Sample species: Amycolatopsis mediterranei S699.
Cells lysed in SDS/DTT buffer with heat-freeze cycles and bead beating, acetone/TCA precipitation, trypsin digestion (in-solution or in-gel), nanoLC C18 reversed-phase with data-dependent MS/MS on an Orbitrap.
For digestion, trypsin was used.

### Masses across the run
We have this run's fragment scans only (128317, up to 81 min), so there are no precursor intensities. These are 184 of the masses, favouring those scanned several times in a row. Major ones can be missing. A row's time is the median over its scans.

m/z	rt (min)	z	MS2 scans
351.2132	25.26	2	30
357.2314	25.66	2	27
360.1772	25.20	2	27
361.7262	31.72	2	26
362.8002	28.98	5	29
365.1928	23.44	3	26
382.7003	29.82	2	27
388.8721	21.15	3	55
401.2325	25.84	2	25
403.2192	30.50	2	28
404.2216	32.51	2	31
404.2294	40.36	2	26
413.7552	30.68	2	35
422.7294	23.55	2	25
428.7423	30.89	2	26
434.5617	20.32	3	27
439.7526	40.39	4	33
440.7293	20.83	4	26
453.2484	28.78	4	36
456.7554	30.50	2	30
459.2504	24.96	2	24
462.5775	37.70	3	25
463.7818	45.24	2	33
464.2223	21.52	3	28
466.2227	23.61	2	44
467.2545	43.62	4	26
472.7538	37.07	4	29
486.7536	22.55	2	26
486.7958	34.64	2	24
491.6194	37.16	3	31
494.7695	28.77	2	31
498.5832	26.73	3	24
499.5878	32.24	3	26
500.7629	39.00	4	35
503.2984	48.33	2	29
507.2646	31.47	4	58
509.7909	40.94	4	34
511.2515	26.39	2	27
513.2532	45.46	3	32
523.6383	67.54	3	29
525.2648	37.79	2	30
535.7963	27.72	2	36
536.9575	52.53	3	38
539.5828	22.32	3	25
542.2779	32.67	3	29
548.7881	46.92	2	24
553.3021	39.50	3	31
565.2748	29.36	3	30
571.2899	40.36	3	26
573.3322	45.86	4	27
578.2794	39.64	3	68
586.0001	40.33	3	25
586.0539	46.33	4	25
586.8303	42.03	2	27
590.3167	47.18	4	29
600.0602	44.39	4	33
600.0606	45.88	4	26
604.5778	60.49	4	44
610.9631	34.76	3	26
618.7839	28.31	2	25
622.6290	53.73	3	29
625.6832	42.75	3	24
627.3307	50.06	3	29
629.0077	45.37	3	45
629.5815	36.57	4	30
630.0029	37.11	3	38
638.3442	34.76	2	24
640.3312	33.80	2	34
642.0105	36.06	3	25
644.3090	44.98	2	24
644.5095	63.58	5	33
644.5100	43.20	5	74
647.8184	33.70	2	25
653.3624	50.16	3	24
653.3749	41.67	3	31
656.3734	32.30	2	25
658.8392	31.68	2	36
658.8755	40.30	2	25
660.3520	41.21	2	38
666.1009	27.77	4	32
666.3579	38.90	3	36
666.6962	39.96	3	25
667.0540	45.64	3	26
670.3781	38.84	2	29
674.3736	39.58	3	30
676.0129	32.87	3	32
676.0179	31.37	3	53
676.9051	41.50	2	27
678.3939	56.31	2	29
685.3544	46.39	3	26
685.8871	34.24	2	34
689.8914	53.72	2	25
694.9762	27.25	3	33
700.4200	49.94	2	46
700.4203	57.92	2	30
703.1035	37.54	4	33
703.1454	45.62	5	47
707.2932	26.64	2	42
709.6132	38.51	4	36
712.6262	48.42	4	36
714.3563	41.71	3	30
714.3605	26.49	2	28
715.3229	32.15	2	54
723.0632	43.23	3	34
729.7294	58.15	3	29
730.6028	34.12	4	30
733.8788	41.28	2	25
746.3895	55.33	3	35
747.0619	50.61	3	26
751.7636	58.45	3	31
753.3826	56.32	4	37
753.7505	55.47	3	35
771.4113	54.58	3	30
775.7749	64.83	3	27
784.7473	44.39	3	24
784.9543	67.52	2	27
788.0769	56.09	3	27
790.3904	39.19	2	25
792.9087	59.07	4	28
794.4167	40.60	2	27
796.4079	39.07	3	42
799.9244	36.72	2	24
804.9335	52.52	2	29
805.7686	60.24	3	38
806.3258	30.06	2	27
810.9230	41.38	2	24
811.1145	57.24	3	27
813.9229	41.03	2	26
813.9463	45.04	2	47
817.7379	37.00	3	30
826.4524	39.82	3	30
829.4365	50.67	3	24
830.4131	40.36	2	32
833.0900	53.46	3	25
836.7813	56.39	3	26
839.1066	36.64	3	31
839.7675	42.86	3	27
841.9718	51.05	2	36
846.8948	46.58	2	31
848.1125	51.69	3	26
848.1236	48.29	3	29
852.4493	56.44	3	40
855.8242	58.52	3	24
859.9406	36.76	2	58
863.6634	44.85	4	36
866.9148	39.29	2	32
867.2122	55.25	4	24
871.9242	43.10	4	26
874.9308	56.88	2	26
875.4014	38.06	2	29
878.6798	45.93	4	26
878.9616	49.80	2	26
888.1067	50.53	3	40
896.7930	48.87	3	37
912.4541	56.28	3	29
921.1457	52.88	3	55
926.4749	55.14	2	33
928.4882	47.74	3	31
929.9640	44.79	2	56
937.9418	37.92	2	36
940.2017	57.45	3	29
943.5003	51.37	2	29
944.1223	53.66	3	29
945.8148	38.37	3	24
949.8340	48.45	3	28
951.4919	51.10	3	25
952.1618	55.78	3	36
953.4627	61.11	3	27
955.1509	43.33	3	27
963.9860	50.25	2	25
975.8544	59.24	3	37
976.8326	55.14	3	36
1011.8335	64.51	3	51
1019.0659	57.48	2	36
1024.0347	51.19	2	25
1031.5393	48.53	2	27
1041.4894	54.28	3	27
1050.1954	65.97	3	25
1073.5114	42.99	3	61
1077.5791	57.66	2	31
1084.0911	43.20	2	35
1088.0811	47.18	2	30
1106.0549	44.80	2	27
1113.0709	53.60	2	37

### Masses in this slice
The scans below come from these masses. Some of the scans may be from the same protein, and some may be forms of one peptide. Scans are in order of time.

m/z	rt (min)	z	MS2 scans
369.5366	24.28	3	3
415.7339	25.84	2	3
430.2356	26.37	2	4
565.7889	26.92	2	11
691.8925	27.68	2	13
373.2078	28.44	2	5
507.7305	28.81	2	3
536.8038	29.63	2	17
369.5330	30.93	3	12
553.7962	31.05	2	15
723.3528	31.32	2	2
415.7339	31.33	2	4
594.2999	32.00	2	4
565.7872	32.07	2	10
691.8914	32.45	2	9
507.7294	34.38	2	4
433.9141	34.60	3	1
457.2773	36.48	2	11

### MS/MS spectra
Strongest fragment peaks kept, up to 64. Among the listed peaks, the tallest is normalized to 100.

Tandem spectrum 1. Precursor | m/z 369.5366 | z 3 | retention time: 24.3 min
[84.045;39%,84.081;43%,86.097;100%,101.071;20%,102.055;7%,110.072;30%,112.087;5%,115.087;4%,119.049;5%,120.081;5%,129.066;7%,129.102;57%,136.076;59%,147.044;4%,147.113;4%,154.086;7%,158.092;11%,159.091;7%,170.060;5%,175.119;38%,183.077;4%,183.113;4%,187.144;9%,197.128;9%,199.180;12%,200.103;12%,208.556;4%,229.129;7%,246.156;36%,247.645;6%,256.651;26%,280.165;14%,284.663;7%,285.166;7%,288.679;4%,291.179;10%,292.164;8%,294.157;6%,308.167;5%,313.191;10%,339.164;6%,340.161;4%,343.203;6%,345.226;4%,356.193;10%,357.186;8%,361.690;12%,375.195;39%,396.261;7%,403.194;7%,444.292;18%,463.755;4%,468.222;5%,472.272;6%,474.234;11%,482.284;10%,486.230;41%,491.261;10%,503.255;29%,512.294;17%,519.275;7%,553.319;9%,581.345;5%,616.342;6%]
Assigned peaks: immonium E-H2O 84.045, immonium K-NH3 84.081, immonium L/I 86.097, immonium Q 101.071, immonium E 102.055, immonium R-NH3 112.087, immonium Y 136.076, y1-NH3 158.092, y1 175.119, internal AQ 200.103, y2-NH3 229.129, y2 246.156, b2 292.164, b5-NH3 2+ 294.157, y3-H2O 357.186, y3 375.195, y8-NH3 2+ 463.755, y8 2+ 472.272, b4-NH3 474.234, y4-NH3 486.230, b4 491.261, y4 503.255, y5 616.342
Match: YKAQLQEAR
Chance of being right: 99%

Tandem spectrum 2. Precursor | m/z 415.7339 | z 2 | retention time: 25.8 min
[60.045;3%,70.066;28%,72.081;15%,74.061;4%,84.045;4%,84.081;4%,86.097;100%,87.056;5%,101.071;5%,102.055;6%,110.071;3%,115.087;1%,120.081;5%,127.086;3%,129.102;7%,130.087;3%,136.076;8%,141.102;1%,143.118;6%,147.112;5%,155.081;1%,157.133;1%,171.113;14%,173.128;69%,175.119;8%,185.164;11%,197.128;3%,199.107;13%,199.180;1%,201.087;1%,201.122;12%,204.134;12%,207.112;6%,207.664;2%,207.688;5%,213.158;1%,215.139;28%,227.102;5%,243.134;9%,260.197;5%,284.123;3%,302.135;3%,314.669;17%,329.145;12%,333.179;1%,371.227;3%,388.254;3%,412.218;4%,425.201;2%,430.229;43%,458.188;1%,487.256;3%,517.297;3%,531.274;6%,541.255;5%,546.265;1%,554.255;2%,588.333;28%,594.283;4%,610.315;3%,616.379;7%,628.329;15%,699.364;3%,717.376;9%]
Assigned peaks: immonium E-H2O 84.045, immonium K-NH3 84.081, immonium L/I 86.097, immonium Q 101.071, immonium E 102.055, y1-H2O 129.102, y1-NH3 130.087, y1 147.112, a2 215.139, b2 243.134, y2 260.197, internal AEQ 329.145, y3-NH3 371.227, y3 388.254, b4-H2O 425.201, internal EAEQ 458.188, y4 517.297, y5 588.333, y6-H2O 699.364, y6 717.376
Match: LEAEQIK
Chance of being right: 99%
Likely also present: SLPTPEGK, charge 2, m/z 414.73; its peaks: b2 201.122, y2 204.134, y3 333.179, y4 430.229, y5 531.274, y6 628.329

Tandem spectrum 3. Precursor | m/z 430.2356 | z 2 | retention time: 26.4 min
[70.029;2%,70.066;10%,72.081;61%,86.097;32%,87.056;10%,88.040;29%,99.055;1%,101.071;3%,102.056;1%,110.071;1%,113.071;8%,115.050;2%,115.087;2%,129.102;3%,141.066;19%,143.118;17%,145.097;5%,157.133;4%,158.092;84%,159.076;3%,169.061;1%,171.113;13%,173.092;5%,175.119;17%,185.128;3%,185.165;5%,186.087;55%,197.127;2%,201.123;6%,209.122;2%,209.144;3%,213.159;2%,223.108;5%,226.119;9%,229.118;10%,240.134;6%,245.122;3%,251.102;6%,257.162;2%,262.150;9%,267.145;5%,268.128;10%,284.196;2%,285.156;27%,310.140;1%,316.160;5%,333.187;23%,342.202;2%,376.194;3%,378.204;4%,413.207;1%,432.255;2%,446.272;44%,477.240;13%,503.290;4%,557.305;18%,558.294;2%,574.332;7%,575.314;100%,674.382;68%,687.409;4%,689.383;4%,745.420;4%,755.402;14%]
Assigned peaks: immonium V 72.081, immonium L/I 86.097, a1 87.056, immonium E 102.056, internal AS-H2O 141.066, internal AV-CO 143.118, internal LA-CO 157.133, a2 158.092, internal AS 159.076, b2-NH3 169.061, internal AV 171.113, y1 175.119, internal LA 185.128, b2 186.087, internal VE-CO 201.123, internal VE 229.118, y2-NH3 245.122, a3 257.162, y2 262.150, b3-H2O 267.145, b3-NH3 268.128, b3 285.156, y3-NH3 316.160, y3 333.187, internal VEL 342.202, y4 446.272, y5-H2O 557.305, y5 575.314, y6 674.382, y7 745.420
Match: NAVELASR
Chance of being right: 99%

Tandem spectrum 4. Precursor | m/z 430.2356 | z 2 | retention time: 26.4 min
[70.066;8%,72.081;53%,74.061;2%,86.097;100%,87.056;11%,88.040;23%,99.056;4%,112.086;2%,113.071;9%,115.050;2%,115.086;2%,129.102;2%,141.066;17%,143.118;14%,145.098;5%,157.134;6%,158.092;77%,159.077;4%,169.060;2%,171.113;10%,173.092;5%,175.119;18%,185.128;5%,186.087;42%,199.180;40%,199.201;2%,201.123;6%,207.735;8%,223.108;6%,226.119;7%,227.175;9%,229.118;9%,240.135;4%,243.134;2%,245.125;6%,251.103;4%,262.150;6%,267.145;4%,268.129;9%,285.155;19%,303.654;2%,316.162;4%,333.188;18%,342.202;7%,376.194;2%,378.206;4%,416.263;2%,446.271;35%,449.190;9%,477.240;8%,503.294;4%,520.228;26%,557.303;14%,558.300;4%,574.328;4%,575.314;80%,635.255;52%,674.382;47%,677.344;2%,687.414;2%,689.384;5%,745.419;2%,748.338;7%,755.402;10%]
The same precursor as scan 3 and at about the same time. Recurring here: that scan's b3, y1, y2, y3, y4, y5, y6 and y7.
Assigned peaks: immonium V 72.081, immonium L/I 86.097, a1 87.056, immonium R-NH3 112.086, internal AS-H2O 141.066, internal AV-CO 143.118, internal LA-CO 157.134, a2 158.092, internal AS 159.077, b2-NH3 169.060, internal AV 171.113, y1 175.119, internal LA 185.128, b2 186.087, internal VE-CO 201.123, internal VE 229.118, internal EL 243.134, y2-NH3 245.125, y2 262.150, b3-H2O 267.145, b3-NH3 268.129, b3 285.155, y3-NH3 316.162, y3 333.188, y4 446.271, y5-H2O 557.303, y5 575.314, y6 674.382, y7 745.419
Match: NAVELASR
Chance of being right: 99%
Likely also present: LLDAGC(cam)GR, charge 2, m/z 431.22; its peaks: b2 227.175, b3 342.202, y4 449.190, y5 520.228, y6 635.255, y7 748.338

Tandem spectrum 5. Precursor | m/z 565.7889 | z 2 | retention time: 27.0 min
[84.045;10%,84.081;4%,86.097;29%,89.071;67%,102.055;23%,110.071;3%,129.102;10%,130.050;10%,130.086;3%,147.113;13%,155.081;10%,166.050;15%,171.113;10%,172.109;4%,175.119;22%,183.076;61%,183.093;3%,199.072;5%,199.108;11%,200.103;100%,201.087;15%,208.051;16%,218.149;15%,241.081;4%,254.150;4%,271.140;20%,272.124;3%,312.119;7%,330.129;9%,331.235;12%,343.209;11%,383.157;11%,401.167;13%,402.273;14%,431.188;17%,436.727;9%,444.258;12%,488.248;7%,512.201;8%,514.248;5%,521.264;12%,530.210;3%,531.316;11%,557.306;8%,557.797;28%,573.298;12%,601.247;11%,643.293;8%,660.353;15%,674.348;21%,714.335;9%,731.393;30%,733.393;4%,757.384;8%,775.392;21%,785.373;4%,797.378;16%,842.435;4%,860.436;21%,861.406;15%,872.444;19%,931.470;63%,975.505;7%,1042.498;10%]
Assigned peaks: immonium E-H2O 84.045, immonium K-NH3 84.081, immonium L/I 86.097, immonium E 102.055, y1-H2O 129.102, y1-NH3 130.086, y1 147.113, a2 172.109, b2-NH3 183.076, b2 200.103, internal AE 201.087, y2 218.149, b3 271.140, internal AEA 272.124, internal EAE-H2O 312.119, internal EAE 330.129, y3 331.235, b4-NH3 383.157, internal AEAE 401.167, y4 402.273, y10-H2O 2+ 521.264, y5 531.316, y6 660.353, y7 731.393, y8-H2O 842.435, y8 860.436, y9 931.470, y10-NH3 1042.498
Match: AQAEAEEALAK
Chance of being right: 99%

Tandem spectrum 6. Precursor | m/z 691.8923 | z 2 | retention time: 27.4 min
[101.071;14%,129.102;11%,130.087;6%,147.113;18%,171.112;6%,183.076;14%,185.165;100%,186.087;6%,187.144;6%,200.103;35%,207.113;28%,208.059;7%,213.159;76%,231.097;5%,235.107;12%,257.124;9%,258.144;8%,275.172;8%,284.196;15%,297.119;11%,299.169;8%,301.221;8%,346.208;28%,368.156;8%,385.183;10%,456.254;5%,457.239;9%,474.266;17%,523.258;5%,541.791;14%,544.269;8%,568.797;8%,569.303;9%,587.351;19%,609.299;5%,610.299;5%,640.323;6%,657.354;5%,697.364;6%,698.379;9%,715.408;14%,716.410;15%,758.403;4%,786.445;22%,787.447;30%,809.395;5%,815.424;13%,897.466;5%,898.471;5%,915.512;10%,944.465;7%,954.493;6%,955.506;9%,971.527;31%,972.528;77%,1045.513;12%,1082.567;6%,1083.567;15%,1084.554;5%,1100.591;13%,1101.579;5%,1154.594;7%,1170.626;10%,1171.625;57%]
Assigned peaks: immonium Q 101.071, y1-H2O 129.102, y1-NH3 130.087, y1 147.113, internal VA 171.112, a2 185.165, internal QG 186.087, internal AQ 200.103, b2 213.159, internal AQG 257.124, y2-NH3 258.144, y2 275.172, b3 284.196, internal VAQ 299.169, y3 346.208, internal AQGQ 385.183, y4-H2O 456.254, y4-NH3 457.239, y4 474.266, y5 587.351, y6-NH3 698.379, y6 715.408, y7 786.445, y9-NH3 954.493, y9 971.527, y10-NH3 1082.567, y11 1170.626
Match: IVAQGQAQLQAQK
Chance of being right: 99%

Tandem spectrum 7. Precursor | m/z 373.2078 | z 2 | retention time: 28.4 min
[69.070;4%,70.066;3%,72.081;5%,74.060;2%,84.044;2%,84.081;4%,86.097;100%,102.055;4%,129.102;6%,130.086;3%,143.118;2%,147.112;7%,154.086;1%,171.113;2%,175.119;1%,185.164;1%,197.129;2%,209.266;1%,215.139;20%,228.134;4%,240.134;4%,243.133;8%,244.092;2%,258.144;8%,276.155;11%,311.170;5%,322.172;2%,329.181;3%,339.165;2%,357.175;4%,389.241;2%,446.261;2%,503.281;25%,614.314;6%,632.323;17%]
Assigned peaks: immonium E-H2O 84.044, immonium K-NH3 84.081, immonium L/I 86.097, immonium E 102.055, y1-H2O 129.102, y1-NH3 130.086, internal GI-CO 143.118, y1 147.112, internal GI 171.113, a2 215.139, internal GGI 228.134, b2 243.133, internal EGG 244.092, y2-H2O 258.144, y2 276.155, a4 329.181, b4-H2O 339.165, b4 357.175, y3 389.241, y4 446.261, y5 503.281, y6-H2O 614.314, y6 632.323
Match: IEGGIEK
Chance of being right: 99%

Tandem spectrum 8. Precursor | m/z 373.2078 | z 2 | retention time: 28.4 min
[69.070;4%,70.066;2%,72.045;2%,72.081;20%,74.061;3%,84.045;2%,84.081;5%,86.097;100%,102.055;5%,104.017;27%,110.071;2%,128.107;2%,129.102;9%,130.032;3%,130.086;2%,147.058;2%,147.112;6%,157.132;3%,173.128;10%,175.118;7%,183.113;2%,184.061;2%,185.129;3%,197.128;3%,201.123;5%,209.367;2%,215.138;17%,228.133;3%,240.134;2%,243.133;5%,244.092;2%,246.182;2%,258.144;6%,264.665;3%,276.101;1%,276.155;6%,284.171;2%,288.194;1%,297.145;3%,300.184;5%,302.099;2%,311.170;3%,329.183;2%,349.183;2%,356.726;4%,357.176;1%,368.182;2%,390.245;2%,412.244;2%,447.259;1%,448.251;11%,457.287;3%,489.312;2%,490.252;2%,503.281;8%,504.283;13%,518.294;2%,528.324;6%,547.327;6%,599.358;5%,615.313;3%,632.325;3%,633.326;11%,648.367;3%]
The same precursor as scan 7 and at about the same time. Recurring here: scan 7's b2, b4, y1, y2, y5 and y6.
Assigned peaks: immonium E-H2O 84.045, immonium K-NH3 84.081, immonium L/I 86.097, immonium E 102.055, y1-H2O 129.102, y1-NH3 130.086, y1 147.112, a2 215.138, internal GGI 228.133, b2 243.133, internal EGG 244.092, y2-H2O 258.144, y2 276.155, a4 329.183, b4 357.176, y5 503.281, y6 632.325
Match: IEGGIEK
Chance of being right: 98%

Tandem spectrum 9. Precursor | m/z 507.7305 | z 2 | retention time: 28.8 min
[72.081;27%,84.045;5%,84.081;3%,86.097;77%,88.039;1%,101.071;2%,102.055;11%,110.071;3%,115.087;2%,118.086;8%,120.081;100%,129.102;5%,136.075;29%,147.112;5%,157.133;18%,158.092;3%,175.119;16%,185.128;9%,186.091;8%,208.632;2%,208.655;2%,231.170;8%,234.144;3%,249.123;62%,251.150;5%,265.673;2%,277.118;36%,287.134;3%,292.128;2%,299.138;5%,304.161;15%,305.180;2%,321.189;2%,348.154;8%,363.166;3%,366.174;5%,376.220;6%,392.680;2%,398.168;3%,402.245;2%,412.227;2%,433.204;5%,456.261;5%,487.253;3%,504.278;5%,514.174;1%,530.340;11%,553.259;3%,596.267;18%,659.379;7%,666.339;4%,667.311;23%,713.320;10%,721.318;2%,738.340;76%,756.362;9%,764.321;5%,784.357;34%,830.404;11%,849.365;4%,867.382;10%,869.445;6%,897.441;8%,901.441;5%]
Assigned peaks: immonium E-H2O 84.045, immonium E 102.055, immonium F 120.081, immonium Y 136.075, y1-NH3 158.092, y1 175.119, a2 249.123, b2 277.118, y2-NH3 287.134, y2 304.161, b3 348.154, y3 433.204, y4 596.267, y6-NH3 721.318, y6 738.340, y7-H2O 849.365, y7 867.382
Match: FEAAYEER
Chance of being right: 99%
Likely also present: LAYYQAASK, charge 2, m/z 507.76; its peaks: y1 147.112, b2 185.128, y2 234.144, y3 305.180, y4 376.220, y5 504.278, y7 830.404, y8 901.441

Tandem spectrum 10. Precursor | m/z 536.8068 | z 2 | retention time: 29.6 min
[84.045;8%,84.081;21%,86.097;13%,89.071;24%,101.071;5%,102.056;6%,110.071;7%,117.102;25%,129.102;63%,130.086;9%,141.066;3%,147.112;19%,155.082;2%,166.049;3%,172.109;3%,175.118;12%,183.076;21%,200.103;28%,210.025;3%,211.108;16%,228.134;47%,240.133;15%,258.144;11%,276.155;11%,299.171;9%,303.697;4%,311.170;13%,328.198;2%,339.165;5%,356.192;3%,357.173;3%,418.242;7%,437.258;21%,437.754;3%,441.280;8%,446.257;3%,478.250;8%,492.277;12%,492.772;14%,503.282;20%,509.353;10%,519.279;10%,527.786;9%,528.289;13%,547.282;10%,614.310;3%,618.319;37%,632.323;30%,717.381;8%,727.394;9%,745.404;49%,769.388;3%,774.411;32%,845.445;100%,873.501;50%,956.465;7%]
Compared with scan 7, this peptide measures about 327.20 Da heavier. Recurring here: that scan's y1, y2, y4, y5 and y6.
Assigned peaks: immonium E-H2O 84.045, immonium K-NH3 84.081, immonium L/I 86.097, immonium Q 101.071, immonium E 102.056, y1-H2O 129.102, y1-NH3 130.086, y1 147.112, a2 172.109, b2-NH3 183.076, b2 200.103, y2-H2O 258.144, y2 276.155, b3-NH3 311.170, b3 328.198, internal IEGG 357.173, y8 2+ 437.258, b4 441.280, y4 446.257, y9-H2O 2+ 492.277, y9-NH3 2+ 492.772, y5 503.282, parent-NH3 2+ 528.289, y6-H2O 614.310, y6 632.323, y7-H2O 727.394, y7 745.404, y8 873.501
Match: AQKIEGGIEK
Chance of being right: 90%
Likely also present: VQAGVAETAAR, charge 2, m/z 536.79; its peaks: y1 175.118, b2 228.134, b3 299.171, b4 356.192, y4 418.242, y5 547.282, y6 618.319, y8 774.411, y9 845.445

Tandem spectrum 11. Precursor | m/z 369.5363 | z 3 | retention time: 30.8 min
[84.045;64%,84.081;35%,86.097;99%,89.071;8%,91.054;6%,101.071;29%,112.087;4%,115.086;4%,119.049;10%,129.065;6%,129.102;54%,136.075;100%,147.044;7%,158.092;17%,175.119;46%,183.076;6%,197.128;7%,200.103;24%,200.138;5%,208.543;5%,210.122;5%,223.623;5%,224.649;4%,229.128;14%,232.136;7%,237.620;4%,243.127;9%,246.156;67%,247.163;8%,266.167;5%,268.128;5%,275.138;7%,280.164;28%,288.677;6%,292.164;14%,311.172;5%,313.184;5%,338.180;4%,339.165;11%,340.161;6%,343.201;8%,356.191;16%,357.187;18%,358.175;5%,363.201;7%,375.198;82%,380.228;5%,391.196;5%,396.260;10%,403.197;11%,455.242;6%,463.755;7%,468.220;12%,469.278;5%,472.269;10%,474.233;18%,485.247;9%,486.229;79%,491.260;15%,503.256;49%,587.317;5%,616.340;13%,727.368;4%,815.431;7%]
The same precursor as scan 1, but 7 min later. The peaks in common include scan 1's b2, b4, y1, y2, y3, y4, y5 and y8 2+.
Assigned peaks: immonium E-H2O 84.045, immonium K-NH3 84.081, immonium L/I 86.097, immonium Q 101.071, immonium R-NH3 112.087, immonium Y 136.075, y1-NH3 158.092, y1 175.119, internal AQ 200.103, internal KA 200.138, y2-NH3 229.128, b4-NH3 2+ 237.620, y4-H2O 2+ 243.127, y2 246.156, b2-NH3 275.138, b2 292.164, internal AQL 313.184, y3-H2O 357.187, y3-NH3 358.175, b3 363.201, y3 375.198, y8-NH3 2+ 463.755, y8 2+ 472.269, b4-NH3 474.233, y4-H2O 485.247, y4-NH3 486.229, b4 491.260, y4 503.256, b5-NH3 587.317, y5 616.340, y6-NH3 727.368, y7 815.431
Match: YKAQLQEAR
Chance of being right: 99%

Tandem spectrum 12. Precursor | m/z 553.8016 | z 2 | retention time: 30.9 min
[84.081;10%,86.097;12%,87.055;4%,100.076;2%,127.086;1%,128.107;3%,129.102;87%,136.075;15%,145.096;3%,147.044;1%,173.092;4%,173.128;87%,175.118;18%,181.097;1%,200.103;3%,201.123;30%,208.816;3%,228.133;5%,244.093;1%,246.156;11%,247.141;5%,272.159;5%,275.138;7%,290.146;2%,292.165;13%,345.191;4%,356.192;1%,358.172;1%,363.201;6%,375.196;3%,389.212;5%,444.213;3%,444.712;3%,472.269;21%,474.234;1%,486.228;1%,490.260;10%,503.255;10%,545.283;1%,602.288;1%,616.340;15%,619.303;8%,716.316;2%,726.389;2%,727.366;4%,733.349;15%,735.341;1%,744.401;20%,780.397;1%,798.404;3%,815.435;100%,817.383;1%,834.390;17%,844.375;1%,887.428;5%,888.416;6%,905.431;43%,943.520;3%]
The same neutral mass as scan 1, in a different charge state, but 7 min later. Shared peaks include scan 1's b2, y1, y2, y3, y4, y5 and y8 2+.
Assigned peaks: immonium K-NH3 84.081, immonium L/I 86.097, immonium Y 136.075, y1 175.118, internal AQ 200.103, y2 246.156, b2-NH3 275.138, b2 292.165, b3-H2O 345.191, y3-NH3 358.172, b3 363.201, y3 375.196, y8 2+ 472.269, b4-NH3 474.234, y4-NH3 486.228, y4 503.255, parent-NH3 2+ 545.283, y5 616.340, y6-H2O 726.389, y6-NH3 727.366, y6 744.401, y7-NH3 798.404, y7 815.435
Match: YKAQLQEAR
Chance of being right: 99%
Likely also present: SIATNETVDR, charge 2, m/z 553.28; its peaks: b2 201.123, b3 272.159, y2 290.146, y3 389.212, y4 490.260, y5 619.303, y6 733.349, y7 834.390, y8 905.431

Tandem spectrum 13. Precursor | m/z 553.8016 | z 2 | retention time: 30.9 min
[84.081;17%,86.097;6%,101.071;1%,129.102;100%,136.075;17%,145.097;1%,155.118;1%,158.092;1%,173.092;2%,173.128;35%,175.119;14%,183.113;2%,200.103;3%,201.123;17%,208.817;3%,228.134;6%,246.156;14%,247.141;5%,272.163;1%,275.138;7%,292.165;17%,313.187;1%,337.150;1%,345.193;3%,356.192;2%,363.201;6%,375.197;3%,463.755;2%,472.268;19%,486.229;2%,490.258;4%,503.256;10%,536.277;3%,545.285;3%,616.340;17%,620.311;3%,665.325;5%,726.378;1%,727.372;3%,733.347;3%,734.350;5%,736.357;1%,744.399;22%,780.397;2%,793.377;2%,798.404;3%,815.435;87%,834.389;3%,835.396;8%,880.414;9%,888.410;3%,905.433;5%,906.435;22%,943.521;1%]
The same precursor as scan 12 and at about the same time. The peaks in common include scan 12's y1, y2, y3, y4, y5, y6, y7 and y8 2+.
Assigned peaks: immonium K-NH3 84.081, immonium L/I 86.097, immonium Q 101.071, immonium Y 136.075, y1-NH3 158.092, y1 175.119, internal AQ 200.103, y2 246.156, b2-NH3 275.138, b2 292.165, internal AQL 313.187, b3-H2O 345.193, b3 363.201, y3 375.197, y8-NH3 2+ 463.755, y8 2+ 472.268, y4-NH3 486.229, y4 503.256, parent-NH3 2+ 545.285, y5 616.340, y6-NH3 727.372, y6 744.399, y7-NH3 798.404, y7 815.435, y8 943.521
Match: YKAQLQEAR
Chance of being right: 99%
Likely also present: SIATNETVDR, charge 2, m/z 553.28; its peaks: b2 201.123, y4 490.258, y6 733.347, y7 834.389, y8 905.433

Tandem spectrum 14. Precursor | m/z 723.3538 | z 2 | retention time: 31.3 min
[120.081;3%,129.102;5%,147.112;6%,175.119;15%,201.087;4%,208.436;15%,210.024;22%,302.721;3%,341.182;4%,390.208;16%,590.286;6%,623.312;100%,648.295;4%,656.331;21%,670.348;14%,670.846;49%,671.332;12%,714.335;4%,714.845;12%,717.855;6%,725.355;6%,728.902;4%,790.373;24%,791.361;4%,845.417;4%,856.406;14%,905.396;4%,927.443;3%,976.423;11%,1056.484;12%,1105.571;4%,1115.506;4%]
Assigned peaks: y1 175.119, b2 201.087, y3 390.208, y5 590.286, y11 2+ 623.312, b6 656.331, parent-H2O 2+ 714.335, parent-NH3 2+ 714.845, y7 790.373, b8 856.406, y8 905.396, b9 927.443, y9 976.423, b10 1056.484, y10-NH3 1115.506
Match: AELRADAEAESQR
Chance of being right: 99%

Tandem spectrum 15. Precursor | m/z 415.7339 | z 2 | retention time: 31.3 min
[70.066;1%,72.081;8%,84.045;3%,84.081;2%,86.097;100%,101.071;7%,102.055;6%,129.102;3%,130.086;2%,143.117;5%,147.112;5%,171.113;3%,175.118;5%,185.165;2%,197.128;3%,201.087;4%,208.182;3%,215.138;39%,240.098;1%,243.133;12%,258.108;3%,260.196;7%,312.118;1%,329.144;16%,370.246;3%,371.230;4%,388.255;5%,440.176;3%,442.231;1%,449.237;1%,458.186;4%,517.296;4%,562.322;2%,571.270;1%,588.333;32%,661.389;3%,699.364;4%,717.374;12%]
The same precursor as scan 2, but 5 min later. Shared peaks include scan 2's b2, y1, y2, y3, y4, y5 and y6.
Assigned peaks: immonium E-H2O 84.045, immonium K-NH3 84.081, immonium L/I 86.097, immonium Q 101.071, immonium E 102.055, y1-H2O 129.102, y1-NH3 130.086, y1 147.112, internal EA 201.087, a2 215.138, internal EQ-H2O 240.098, b2 243.133, internal EQ 258.108, y2 260.196, internal AEQ 329.144, y3-H2O 370.246, y3-NH3 371.230, y3 388.255, internal AEQI 442.231, internal EAEQ 458.186, y4 517.296, b5 571.270, y5 588.333, y6-H2O 699.364, y6 717.374
Match: LEAEQIK
Chance of being right: 99%

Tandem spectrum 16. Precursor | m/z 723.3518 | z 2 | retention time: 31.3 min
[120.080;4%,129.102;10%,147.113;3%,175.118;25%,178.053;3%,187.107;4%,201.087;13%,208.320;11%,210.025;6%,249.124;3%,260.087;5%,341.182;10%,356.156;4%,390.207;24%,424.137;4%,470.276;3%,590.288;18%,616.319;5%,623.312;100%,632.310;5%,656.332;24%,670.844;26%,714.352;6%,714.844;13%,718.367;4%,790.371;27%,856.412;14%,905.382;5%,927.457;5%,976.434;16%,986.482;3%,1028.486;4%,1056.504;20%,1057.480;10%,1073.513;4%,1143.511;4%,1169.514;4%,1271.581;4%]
Same precursor as scan 14 and at about the same time. Shared peaks include that scan's b10, y1, y3, y5, y7, y8, y9 and y11 2+.
Assigned peaks: y1 175.118, b2 201.087, y3 390.207, b4 470.276, y5 590.288, y11 2+ 623.312, b6 656.332, parent-H2O 2+ 714.352, parent-NH3 2+ 714.844, y7 790.371, b8 856.412, y8 905.382, b9 927.457, y9 976.434, b10 1056.504, b11 1143.511, b12 1271.581
Match: AELRADAEAESQR
Chance of being right: 99%

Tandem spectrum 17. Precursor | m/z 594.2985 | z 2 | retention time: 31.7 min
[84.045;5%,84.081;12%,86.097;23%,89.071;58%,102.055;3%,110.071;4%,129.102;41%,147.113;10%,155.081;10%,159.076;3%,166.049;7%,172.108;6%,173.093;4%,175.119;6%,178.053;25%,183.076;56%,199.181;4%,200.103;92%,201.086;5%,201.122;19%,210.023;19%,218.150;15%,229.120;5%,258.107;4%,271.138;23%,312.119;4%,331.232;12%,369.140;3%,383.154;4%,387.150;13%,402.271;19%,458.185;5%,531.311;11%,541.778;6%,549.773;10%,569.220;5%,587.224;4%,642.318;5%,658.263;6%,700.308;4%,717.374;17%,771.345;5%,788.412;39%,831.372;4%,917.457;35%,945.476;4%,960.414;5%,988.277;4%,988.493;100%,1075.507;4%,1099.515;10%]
Against scan 5, the neutral mass is about 57.02 Da heavier. The peaks in common include that scan's b2, b3, y1, y2, y3, y4 and y5. Moved by the same mass: scan 5's y6 to 717.374, y7 to 788.412, y8 to 917.457, y9 to 988.493.
Assigned peaks: immonium E-H2O 84.045, immonium K-NH3 84.081, immonium L/I 86.097, immonium E 102.055, y1-H2O 129.102, y1 147.113, a2 172.108, internal AE-CO 173.093, b2-NH3 183.076, b2 200.103, internal AE 201.086, y2-NH3 201.122, y2 218.150, internal AE(cam) 258.107, b3 271.138, y3 331.232, internal EAE(cam)-H2O 369.140, b4-NH3 383.154, internal EAE(cam) 387.150, y4 402.271, internal AEAE(cam) 458.185, y5 531.311, y10-H2O 2+ 549.773, y6 717.374, y7 788.412, y8 917.457, y9 988.493, y10-NH3 1099.515
Match: AQAEAE(cam)EALAK
Chance of being right: 70%

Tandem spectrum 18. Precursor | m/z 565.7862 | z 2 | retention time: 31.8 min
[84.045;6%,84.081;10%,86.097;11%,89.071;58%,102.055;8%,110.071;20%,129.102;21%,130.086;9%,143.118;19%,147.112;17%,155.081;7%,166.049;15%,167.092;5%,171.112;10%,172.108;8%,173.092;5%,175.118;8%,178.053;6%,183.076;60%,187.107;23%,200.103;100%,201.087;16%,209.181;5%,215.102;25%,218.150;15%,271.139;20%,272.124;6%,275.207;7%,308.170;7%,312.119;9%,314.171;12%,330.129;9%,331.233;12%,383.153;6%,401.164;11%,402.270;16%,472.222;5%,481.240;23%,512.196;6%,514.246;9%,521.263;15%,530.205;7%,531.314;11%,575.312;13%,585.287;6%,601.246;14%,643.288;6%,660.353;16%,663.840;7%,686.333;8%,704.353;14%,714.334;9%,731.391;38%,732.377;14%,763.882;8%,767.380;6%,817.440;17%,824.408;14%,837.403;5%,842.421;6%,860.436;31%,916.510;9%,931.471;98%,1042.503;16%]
Same precursor as scan 5, but 5 min later. Shared peaks include scan 5's y2, y3, y4, y5, y6, y7, y8 and y9.
Assigned peaks: immonium E-H2O 84.045, immonium K-NH3 84.081, immonium L/I 86.097, immonium E 102.055, y1-H2O 129.102, y1-NH3 130.086, y1 147.112, a2 172.108, internal AE-CO 173.092, b2-NH3 183.076, b2 200.103, internal AE 201.087, y2 218.150, b3 271.139, internal AEA 272.124, internal EAE-H2O 312.119, internal EAL 314.171, internal EAE 330.129, y3 331.233, b4-NH3 383.153, internal AEAE 401.164, y4 402.270, y10-H2O 2+ 521.263, y5 531.314, y6 660.353, y7 731.391, y8-H2O 842.421, y8 860.436, y9 931.471, y10-NH3 1042.503
Match: AQAEAEEALAK
Chance of being right: 99%

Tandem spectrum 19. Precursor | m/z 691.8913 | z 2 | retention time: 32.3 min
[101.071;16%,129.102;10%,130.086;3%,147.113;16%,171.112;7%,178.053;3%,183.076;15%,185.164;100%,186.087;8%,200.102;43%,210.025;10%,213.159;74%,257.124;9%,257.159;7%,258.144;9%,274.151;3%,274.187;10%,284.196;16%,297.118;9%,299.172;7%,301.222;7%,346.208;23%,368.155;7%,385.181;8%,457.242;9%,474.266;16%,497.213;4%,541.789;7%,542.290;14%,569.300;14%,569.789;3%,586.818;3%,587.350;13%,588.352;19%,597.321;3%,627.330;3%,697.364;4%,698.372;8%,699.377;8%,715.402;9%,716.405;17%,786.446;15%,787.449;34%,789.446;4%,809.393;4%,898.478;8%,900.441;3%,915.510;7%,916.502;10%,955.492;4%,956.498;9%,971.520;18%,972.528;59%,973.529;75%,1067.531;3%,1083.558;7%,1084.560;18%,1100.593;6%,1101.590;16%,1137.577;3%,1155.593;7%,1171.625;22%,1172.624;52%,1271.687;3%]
The same precursor as scan 6, but 5 min later. Recurring here: scan 6's b3, y1, y3, y4, y5, y6, y7 and y9.
Assigned peaks: immonium Q 101.071, y1-H2O 129.102, y1-NH3 130.086, y1 147.113, a2 185.164, b2 213.159, internal AQG 257.124, y2-H2O 257.159, y2-NH3 258.144, b3 284.196, internal VAQ 299.172, y3 346.208, internal AQGQ 385.181, y4-NH3 457.242, y4 474.266, y5 587.350, y6 715.402, y7 786.446, y9 971.520
Match: IVAQGQAQLQAQK
Chance of being right: 99%

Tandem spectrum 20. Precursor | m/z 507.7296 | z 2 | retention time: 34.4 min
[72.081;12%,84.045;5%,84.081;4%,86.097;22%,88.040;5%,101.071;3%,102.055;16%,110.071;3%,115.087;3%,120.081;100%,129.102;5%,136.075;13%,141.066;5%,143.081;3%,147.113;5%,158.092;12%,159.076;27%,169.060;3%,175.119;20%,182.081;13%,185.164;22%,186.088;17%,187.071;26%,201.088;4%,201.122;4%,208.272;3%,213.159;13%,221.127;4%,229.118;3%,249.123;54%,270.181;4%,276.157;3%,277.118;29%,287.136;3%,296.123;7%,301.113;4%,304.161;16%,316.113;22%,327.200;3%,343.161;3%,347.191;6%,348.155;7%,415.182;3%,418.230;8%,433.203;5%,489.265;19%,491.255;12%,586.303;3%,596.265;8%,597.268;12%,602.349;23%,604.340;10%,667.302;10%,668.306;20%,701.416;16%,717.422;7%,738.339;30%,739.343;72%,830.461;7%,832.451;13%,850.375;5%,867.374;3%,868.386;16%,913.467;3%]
Same precursor as scan 9, but 6 min later. The peaks in common include that scan's b2, b3, y1, y2, y3, y4, y6 and y7.
Assigned peaks: immonium E-H2O 84.045, immonium E 102.055, immonium F 120.081, immonium Y 136.075, y1-NH3 158.092, y1 175.119, a2 249.123, b2 277.118, y2-NH3 287.136, y2 304.161, b3 348.155, y3 433.203, y4 596.265, y5 667.302, y6 738.339, y7 867.374
Match: FEAAYEER
Chance of being right: 99%

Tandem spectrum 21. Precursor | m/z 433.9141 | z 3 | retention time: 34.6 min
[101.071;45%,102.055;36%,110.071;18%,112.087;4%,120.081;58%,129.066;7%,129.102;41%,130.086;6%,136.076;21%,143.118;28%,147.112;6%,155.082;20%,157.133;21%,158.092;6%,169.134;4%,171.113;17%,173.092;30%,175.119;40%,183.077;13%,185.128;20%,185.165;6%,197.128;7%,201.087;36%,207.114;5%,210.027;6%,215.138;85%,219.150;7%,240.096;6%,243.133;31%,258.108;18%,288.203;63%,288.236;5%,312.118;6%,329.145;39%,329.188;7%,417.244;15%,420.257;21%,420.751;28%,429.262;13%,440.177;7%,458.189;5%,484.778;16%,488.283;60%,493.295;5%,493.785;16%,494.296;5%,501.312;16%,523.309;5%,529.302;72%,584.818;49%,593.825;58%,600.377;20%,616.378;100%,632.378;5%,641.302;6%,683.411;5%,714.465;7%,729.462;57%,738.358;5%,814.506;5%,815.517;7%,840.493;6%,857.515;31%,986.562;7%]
Compared with scan 2, this peptide measures about 469.27 Da heavier. The peaks in common include scan 2's b2. Moved by the same mass: scan 2's y1 to 616.378 (y5 here), y2 to 729.462 (y6 here), y3 to 857.515 (y7 here), y4 to 986.562 (y8 here).
Assigned peaks: immonium Q 101.071, immonium E 102.055, immonium R-NH3 112.087, y1-NH3 158.092, internal EA-CO 173.092, y1 175.119, internal EA-H2O 183.077, internal EA 201.087, a2 215.138, internal EQ-H2O 240.096, b2 243.133, internal EQ 258.108, y2 288.203, internal AEQ 329.145, y3 417.244, y7-H2O 2+ 420.257, y7-NH3 2+ 420.751, y7 2+ 429.262, internal EAEQ 458.189, y8-H2O 2+ 484.778, y4 488.283, y8 2+ 493.785, y9 2+ 529.302, y10-H2O 2+ 584.818, y10 2+ 593.825, y5 616.378, y6 729.462, y7-NH3 840.493, y7 857.515, y8 986.562
Match: LEAEQIKAELR
Chance of being right: 99%

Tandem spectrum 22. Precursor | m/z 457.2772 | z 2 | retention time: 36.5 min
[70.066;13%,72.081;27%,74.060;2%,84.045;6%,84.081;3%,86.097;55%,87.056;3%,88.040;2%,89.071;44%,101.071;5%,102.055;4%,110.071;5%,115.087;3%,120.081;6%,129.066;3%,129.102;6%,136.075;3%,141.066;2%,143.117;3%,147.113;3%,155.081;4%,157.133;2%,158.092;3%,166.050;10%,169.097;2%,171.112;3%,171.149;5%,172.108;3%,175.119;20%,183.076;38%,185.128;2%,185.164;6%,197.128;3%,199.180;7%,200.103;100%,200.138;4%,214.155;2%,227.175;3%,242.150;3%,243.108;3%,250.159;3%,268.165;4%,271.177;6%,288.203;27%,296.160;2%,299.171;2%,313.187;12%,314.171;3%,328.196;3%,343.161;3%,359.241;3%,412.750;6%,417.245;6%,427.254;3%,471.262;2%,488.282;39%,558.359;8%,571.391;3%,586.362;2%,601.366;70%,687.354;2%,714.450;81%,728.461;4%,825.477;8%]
Assigned peaks: immonium E-H2O 84.045, immonium L/I 86.097, immonium Q 101.071, immonium E 102.055, internal IA-CO 157.133, y1-NH3 158.092, a2 172.108, y1 175.119, b2-NH3 183.076, internal IA 185.128, internal II-CO 199.180, b2 200.103, internal QI-CO 214.155, internal II 227.175, internal QI 242.150, y2-NH3 271.177, y2 288.203, b3-NH3 296.160, b3 313.187, internal IAE 314.171, y7-H2O 2+ 412.750, y3 417.245, internal IIAE 427.254, y4 488.282, y5 601.366, y6 714.450, y7-NH3 825.477
Match: AQIIAELR
Chance of being right: 99%

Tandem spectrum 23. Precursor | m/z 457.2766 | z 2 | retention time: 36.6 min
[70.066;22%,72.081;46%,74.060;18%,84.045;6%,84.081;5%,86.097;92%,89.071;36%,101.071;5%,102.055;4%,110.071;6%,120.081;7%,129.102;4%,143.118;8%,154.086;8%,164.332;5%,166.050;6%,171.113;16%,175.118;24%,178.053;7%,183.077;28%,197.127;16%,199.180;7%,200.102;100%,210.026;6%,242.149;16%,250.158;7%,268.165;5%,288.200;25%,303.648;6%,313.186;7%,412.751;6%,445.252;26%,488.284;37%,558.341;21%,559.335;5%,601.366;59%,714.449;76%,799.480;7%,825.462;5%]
Same precursor as scan 22 and at about the same time. The peaks in common include that scan's b2, b3, y1, y2, y4, y5 and y6.
Assigned peaks: immonium E-H2O 84.045, immonium L/I 86.097, immonium Q 101.071, immonium E 102.055, y1 175.118, b2-NH3 183.077, b2 200.102, internal QI 242.149, y2 288.200, b3 313.186, y7-H2O 2+ 412.751, y4 488.284, y5 601.366, y6 714.449
Match: AQIIAELR
Chance of being right: 99%

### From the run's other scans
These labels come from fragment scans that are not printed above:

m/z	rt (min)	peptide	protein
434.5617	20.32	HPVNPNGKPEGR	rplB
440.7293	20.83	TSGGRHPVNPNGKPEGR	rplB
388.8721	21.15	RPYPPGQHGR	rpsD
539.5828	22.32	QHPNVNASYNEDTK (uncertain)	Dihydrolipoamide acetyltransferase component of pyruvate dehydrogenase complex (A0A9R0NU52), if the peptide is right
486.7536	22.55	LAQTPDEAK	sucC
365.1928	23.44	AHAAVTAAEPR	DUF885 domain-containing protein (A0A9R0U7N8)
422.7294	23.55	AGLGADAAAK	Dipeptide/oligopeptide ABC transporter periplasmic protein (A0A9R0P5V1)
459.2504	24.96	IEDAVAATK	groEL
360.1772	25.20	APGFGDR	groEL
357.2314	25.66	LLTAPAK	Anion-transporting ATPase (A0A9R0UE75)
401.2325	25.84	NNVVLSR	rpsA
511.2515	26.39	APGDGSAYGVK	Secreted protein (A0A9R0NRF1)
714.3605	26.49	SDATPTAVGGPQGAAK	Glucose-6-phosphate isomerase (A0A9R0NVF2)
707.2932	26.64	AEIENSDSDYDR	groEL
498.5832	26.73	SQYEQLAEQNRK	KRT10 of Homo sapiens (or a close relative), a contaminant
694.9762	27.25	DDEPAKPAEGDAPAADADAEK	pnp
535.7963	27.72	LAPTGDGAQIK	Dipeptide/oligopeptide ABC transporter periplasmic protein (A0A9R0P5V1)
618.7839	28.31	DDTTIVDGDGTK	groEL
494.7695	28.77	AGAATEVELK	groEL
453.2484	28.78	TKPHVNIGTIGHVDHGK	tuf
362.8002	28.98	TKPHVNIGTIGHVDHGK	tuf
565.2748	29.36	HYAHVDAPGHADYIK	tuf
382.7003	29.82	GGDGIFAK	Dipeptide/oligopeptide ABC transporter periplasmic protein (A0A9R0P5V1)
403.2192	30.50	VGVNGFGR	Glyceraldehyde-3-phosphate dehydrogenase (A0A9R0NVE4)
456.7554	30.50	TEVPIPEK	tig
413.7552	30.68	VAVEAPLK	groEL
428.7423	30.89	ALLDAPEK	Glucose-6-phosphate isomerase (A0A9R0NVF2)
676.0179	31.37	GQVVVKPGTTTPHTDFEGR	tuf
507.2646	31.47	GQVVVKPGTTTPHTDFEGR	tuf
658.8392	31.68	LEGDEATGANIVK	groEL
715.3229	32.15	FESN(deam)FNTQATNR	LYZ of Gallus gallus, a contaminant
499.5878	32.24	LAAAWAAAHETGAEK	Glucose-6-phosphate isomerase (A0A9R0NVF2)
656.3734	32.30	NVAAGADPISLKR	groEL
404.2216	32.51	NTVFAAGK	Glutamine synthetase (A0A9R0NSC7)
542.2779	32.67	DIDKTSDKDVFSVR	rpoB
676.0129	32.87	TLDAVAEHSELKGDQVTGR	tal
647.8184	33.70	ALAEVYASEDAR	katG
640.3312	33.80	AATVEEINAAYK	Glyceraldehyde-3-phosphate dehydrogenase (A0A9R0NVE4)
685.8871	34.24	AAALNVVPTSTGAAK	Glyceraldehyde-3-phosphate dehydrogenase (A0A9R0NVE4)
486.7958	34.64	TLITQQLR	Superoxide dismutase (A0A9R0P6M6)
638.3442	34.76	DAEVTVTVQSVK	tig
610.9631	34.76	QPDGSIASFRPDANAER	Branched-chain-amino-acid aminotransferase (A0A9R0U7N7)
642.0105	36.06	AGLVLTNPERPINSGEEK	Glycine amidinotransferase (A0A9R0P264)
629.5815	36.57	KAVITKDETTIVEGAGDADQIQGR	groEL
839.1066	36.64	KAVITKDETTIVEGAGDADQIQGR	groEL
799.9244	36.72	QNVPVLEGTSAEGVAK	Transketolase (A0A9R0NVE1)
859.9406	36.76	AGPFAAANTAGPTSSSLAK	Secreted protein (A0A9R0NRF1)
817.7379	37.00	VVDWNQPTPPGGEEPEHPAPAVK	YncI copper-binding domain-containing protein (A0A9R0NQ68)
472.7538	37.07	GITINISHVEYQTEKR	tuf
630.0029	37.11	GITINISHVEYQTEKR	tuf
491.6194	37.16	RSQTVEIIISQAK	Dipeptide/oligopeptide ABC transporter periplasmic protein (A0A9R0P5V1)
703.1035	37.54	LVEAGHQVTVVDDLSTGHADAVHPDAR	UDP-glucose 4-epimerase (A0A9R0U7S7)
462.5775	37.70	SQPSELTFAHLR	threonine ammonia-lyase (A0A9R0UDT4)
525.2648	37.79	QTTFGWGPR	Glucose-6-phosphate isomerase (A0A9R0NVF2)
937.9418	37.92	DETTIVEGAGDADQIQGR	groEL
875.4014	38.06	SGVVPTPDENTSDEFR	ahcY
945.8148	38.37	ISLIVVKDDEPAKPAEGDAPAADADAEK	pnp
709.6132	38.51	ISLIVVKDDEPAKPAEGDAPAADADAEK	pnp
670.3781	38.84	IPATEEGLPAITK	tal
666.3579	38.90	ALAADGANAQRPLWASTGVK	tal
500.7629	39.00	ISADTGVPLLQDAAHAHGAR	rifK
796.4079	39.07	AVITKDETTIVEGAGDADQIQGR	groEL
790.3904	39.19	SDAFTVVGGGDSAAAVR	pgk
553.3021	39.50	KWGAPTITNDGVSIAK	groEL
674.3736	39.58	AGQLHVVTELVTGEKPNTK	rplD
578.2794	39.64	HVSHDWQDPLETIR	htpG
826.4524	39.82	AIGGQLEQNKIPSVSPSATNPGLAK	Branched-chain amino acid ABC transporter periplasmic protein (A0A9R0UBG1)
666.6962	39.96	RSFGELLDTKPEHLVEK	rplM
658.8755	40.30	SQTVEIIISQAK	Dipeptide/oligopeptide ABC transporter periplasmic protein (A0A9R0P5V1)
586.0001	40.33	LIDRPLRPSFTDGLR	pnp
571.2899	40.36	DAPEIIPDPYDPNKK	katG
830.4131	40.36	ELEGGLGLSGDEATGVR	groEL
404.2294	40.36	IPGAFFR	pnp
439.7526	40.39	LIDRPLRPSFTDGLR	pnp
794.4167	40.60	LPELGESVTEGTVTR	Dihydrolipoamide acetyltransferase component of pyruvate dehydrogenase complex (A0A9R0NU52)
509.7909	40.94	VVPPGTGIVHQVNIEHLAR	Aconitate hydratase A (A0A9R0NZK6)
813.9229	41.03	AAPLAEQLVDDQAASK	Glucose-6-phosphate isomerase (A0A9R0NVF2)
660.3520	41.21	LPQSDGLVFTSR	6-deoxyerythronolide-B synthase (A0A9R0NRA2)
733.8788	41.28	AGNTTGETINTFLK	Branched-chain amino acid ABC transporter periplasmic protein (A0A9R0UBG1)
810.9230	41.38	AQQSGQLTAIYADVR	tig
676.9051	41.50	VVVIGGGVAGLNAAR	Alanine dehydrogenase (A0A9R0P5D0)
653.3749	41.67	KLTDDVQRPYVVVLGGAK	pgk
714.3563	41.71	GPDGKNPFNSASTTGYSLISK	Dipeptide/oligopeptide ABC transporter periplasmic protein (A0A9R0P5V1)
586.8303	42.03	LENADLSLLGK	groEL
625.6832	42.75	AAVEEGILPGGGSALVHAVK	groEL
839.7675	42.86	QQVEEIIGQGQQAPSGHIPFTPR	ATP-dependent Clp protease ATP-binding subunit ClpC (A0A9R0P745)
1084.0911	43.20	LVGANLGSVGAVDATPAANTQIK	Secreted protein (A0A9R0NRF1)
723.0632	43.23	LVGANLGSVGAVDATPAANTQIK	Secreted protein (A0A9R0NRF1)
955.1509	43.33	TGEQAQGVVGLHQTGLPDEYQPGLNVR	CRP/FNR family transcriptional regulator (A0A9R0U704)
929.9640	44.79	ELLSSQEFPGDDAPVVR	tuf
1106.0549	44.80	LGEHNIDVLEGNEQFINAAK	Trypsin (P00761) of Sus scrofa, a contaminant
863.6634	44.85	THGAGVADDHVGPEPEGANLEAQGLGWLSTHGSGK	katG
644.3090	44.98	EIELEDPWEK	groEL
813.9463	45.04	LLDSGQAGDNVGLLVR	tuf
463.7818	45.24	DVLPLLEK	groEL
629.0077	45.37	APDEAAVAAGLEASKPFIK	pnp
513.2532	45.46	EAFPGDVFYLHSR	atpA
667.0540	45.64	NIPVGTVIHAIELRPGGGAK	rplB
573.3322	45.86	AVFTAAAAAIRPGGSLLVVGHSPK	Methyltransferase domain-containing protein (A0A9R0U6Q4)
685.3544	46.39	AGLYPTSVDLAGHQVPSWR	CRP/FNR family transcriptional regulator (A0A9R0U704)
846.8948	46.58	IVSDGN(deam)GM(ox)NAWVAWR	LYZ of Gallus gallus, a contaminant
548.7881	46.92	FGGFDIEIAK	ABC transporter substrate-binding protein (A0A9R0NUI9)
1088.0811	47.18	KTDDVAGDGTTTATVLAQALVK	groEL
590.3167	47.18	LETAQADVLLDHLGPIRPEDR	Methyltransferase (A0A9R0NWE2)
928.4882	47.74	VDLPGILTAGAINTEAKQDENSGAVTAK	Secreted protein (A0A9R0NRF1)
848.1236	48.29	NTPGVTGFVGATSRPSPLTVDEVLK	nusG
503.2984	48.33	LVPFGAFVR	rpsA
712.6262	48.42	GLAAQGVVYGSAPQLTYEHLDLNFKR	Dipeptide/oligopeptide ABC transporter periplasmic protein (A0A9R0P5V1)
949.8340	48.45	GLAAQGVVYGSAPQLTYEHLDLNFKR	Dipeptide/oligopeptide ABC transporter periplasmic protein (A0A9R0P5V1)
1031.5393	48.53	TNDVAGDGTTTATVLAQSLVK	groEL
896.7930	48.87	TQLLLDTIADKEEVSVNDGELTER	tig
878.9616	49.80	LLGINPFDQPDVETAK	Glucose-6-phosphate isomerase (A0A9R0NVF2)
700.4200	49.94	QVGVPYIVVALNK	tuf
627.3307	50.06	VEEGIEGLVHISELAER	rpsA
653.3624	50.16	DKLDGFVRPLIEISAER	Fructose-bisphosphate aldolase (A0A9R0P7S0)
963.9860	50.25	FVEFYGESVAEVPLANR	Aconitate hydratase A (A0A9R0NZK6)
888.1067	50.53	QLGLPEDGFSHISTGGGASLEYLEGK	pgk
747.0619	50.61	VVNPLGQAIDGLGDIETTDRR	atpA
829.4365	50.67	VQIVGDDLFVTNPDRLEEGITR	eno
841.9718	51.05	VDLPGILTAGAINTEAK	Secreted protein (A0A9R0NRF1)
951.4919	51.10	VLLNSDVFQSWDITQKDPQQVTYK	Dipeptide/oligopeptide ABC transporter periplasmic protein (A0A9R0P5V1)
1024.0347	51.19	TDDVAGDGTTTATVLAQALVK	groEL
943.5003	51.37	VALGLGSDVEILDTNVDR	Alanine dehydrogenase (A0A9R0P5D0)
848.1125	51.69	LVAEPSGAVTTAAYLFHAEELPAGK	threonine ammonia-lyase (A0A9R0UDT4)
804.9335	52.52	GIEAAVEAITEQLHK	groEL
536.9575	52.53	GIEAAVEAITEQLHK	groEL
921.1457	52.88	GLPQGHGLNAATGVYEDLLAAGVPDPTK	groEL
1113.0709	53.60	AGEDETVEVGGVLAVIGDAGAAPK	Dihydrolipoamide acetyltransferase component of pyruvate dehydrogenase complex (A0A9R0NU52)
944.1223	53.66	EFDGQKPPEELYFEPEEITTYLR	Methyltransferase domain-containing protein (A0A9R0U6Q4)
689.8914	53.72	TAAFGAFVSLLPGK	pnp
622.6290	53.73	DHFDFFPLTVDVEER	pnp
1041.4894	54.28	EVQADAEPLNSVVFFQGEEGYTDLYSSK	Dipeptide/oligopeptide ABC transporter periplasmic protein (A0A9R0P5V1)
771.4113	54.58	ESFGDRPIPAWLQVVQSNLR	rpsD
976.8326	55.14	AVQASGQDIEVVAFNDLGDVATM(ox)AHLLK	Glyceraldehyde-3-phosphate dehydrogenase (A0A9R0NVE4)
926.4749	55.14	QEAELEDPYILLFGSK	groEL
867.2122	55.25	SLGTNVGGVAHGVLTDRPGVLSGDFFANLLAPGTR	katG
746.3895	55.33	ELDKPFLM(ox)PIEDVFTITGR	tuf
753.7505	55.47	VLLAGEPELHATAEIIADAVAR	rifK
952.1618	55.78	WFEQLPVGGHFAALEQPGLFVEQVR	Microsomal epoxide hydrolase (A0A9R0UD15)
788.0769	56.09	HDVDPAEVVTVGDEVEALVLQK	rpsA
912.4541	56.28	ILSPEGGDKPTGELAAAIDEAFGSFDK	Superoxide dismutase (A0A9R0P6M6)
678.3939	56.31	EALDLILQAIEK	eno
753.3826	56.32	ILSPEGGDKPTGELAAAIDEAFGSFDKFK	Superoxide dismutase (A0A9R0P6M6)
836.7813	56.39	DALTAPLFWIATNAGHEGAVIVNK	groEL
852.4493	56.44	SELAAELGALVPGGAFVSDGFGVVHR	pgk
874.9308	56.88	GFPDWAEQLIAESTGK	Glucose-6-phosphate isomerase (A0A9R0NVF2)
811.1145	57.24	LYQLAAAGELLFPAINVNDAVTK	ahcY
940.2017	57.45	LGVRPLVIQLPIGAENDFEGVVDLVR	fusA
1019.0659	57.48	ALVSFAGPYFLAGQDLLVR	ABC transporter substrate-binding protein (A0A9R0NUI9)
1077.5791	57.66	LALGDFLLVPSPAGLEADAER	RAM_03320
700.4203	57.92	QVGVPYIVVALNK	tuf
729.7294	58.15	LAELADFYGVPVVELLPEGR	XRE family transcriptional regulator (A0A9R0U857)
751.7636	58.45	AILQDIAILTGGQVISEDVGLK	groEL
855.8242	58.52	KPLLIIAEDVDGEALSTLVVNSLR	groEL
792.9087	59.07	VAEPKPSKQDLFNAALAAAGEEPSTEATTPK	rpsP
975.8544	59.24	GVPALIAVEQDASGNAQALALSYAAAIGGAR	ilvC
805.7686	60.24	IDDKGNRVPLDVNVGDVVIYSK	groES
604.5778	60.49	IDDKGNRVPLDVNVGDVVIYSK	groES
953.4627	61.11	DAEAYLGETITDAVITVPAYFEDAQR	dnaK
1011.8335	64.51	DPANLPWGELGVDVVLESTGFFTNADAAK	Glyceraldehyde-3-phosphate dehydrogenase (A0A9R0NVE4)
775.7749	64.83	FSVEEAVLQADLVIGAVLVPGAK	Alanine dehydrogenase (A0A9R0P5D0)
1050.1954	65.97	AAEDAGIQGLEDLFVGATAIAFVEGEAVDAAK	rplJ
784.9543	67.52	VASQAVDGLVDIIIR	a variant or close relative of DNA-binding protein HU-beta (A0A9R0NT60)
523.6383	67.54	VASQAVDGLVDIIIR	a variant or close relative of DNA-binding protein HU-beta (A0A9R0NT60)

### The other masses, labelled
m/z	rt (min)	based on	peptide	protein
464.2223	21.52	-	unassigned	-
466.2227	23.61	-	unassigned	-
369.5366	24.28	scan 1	YKAQLQEAR	atpF
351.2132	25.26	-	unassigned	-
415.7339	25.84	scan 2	LEAEQIK	atpF
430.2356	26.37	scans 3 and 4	NAVELASR	atpF
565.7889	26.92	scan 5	AQAEAEEALAK	atpF
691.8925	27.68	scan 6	IVAQGQAQLQAQK	atpF
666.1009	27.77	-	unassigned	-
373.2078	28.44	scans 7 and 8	IEGGIEK	atpF
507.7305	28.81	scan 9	FEAAYEER	atpF
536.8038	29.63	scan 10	AQKIEGGIEK	atpF
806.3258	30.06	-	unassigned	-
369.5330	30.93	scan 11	YKAQLQEAR	atpF
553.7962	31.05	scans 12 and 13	YKAQLQEAR	atpF
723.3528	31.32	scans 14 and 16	AELRADAEAESQR	atpF
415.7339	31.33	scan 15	LEAEQIK	atpF
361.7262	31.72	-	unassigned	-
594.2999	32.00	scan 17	AQAEAE(cam)EALAK (uncertain)	atpF, if the peptide is right
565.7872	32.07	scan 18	AQAEAEEALAK	atpF
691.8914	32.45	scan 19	IVAQGQAQLQAQK	atpF
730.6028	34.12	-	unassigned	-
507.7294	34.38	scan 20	FEAAYEER	atpF
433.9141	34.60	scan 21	LEAEQIKAELR	atpF
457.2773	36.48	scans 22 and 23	AQIIAELR	atpF
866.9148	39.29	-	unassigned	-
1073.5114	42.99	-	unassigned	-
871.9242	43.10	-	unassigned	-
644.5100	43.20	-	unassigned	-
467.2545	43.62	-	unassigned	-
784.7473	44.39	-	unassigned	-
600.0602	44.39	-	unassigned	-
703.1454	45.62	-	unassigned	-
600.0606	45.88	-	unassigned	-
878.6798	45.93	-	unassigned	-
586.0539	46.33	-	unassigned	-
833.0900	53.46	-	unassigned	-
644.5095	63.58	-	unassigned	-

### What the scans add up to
- Scans 1, 2, 3, 4, 5, 6, 7, 8, 9, 10, 11, 12, 13, 14, 15, 16, 18, 19, 20, 21, 22 and 23: 11 peptides of ATP synthase subunit b (atpF, A0A9R0P567). These scans cover residues 47-64, 68-87, 99-139 and 145-152 of its 186 residues. Scan 17 may belong here too.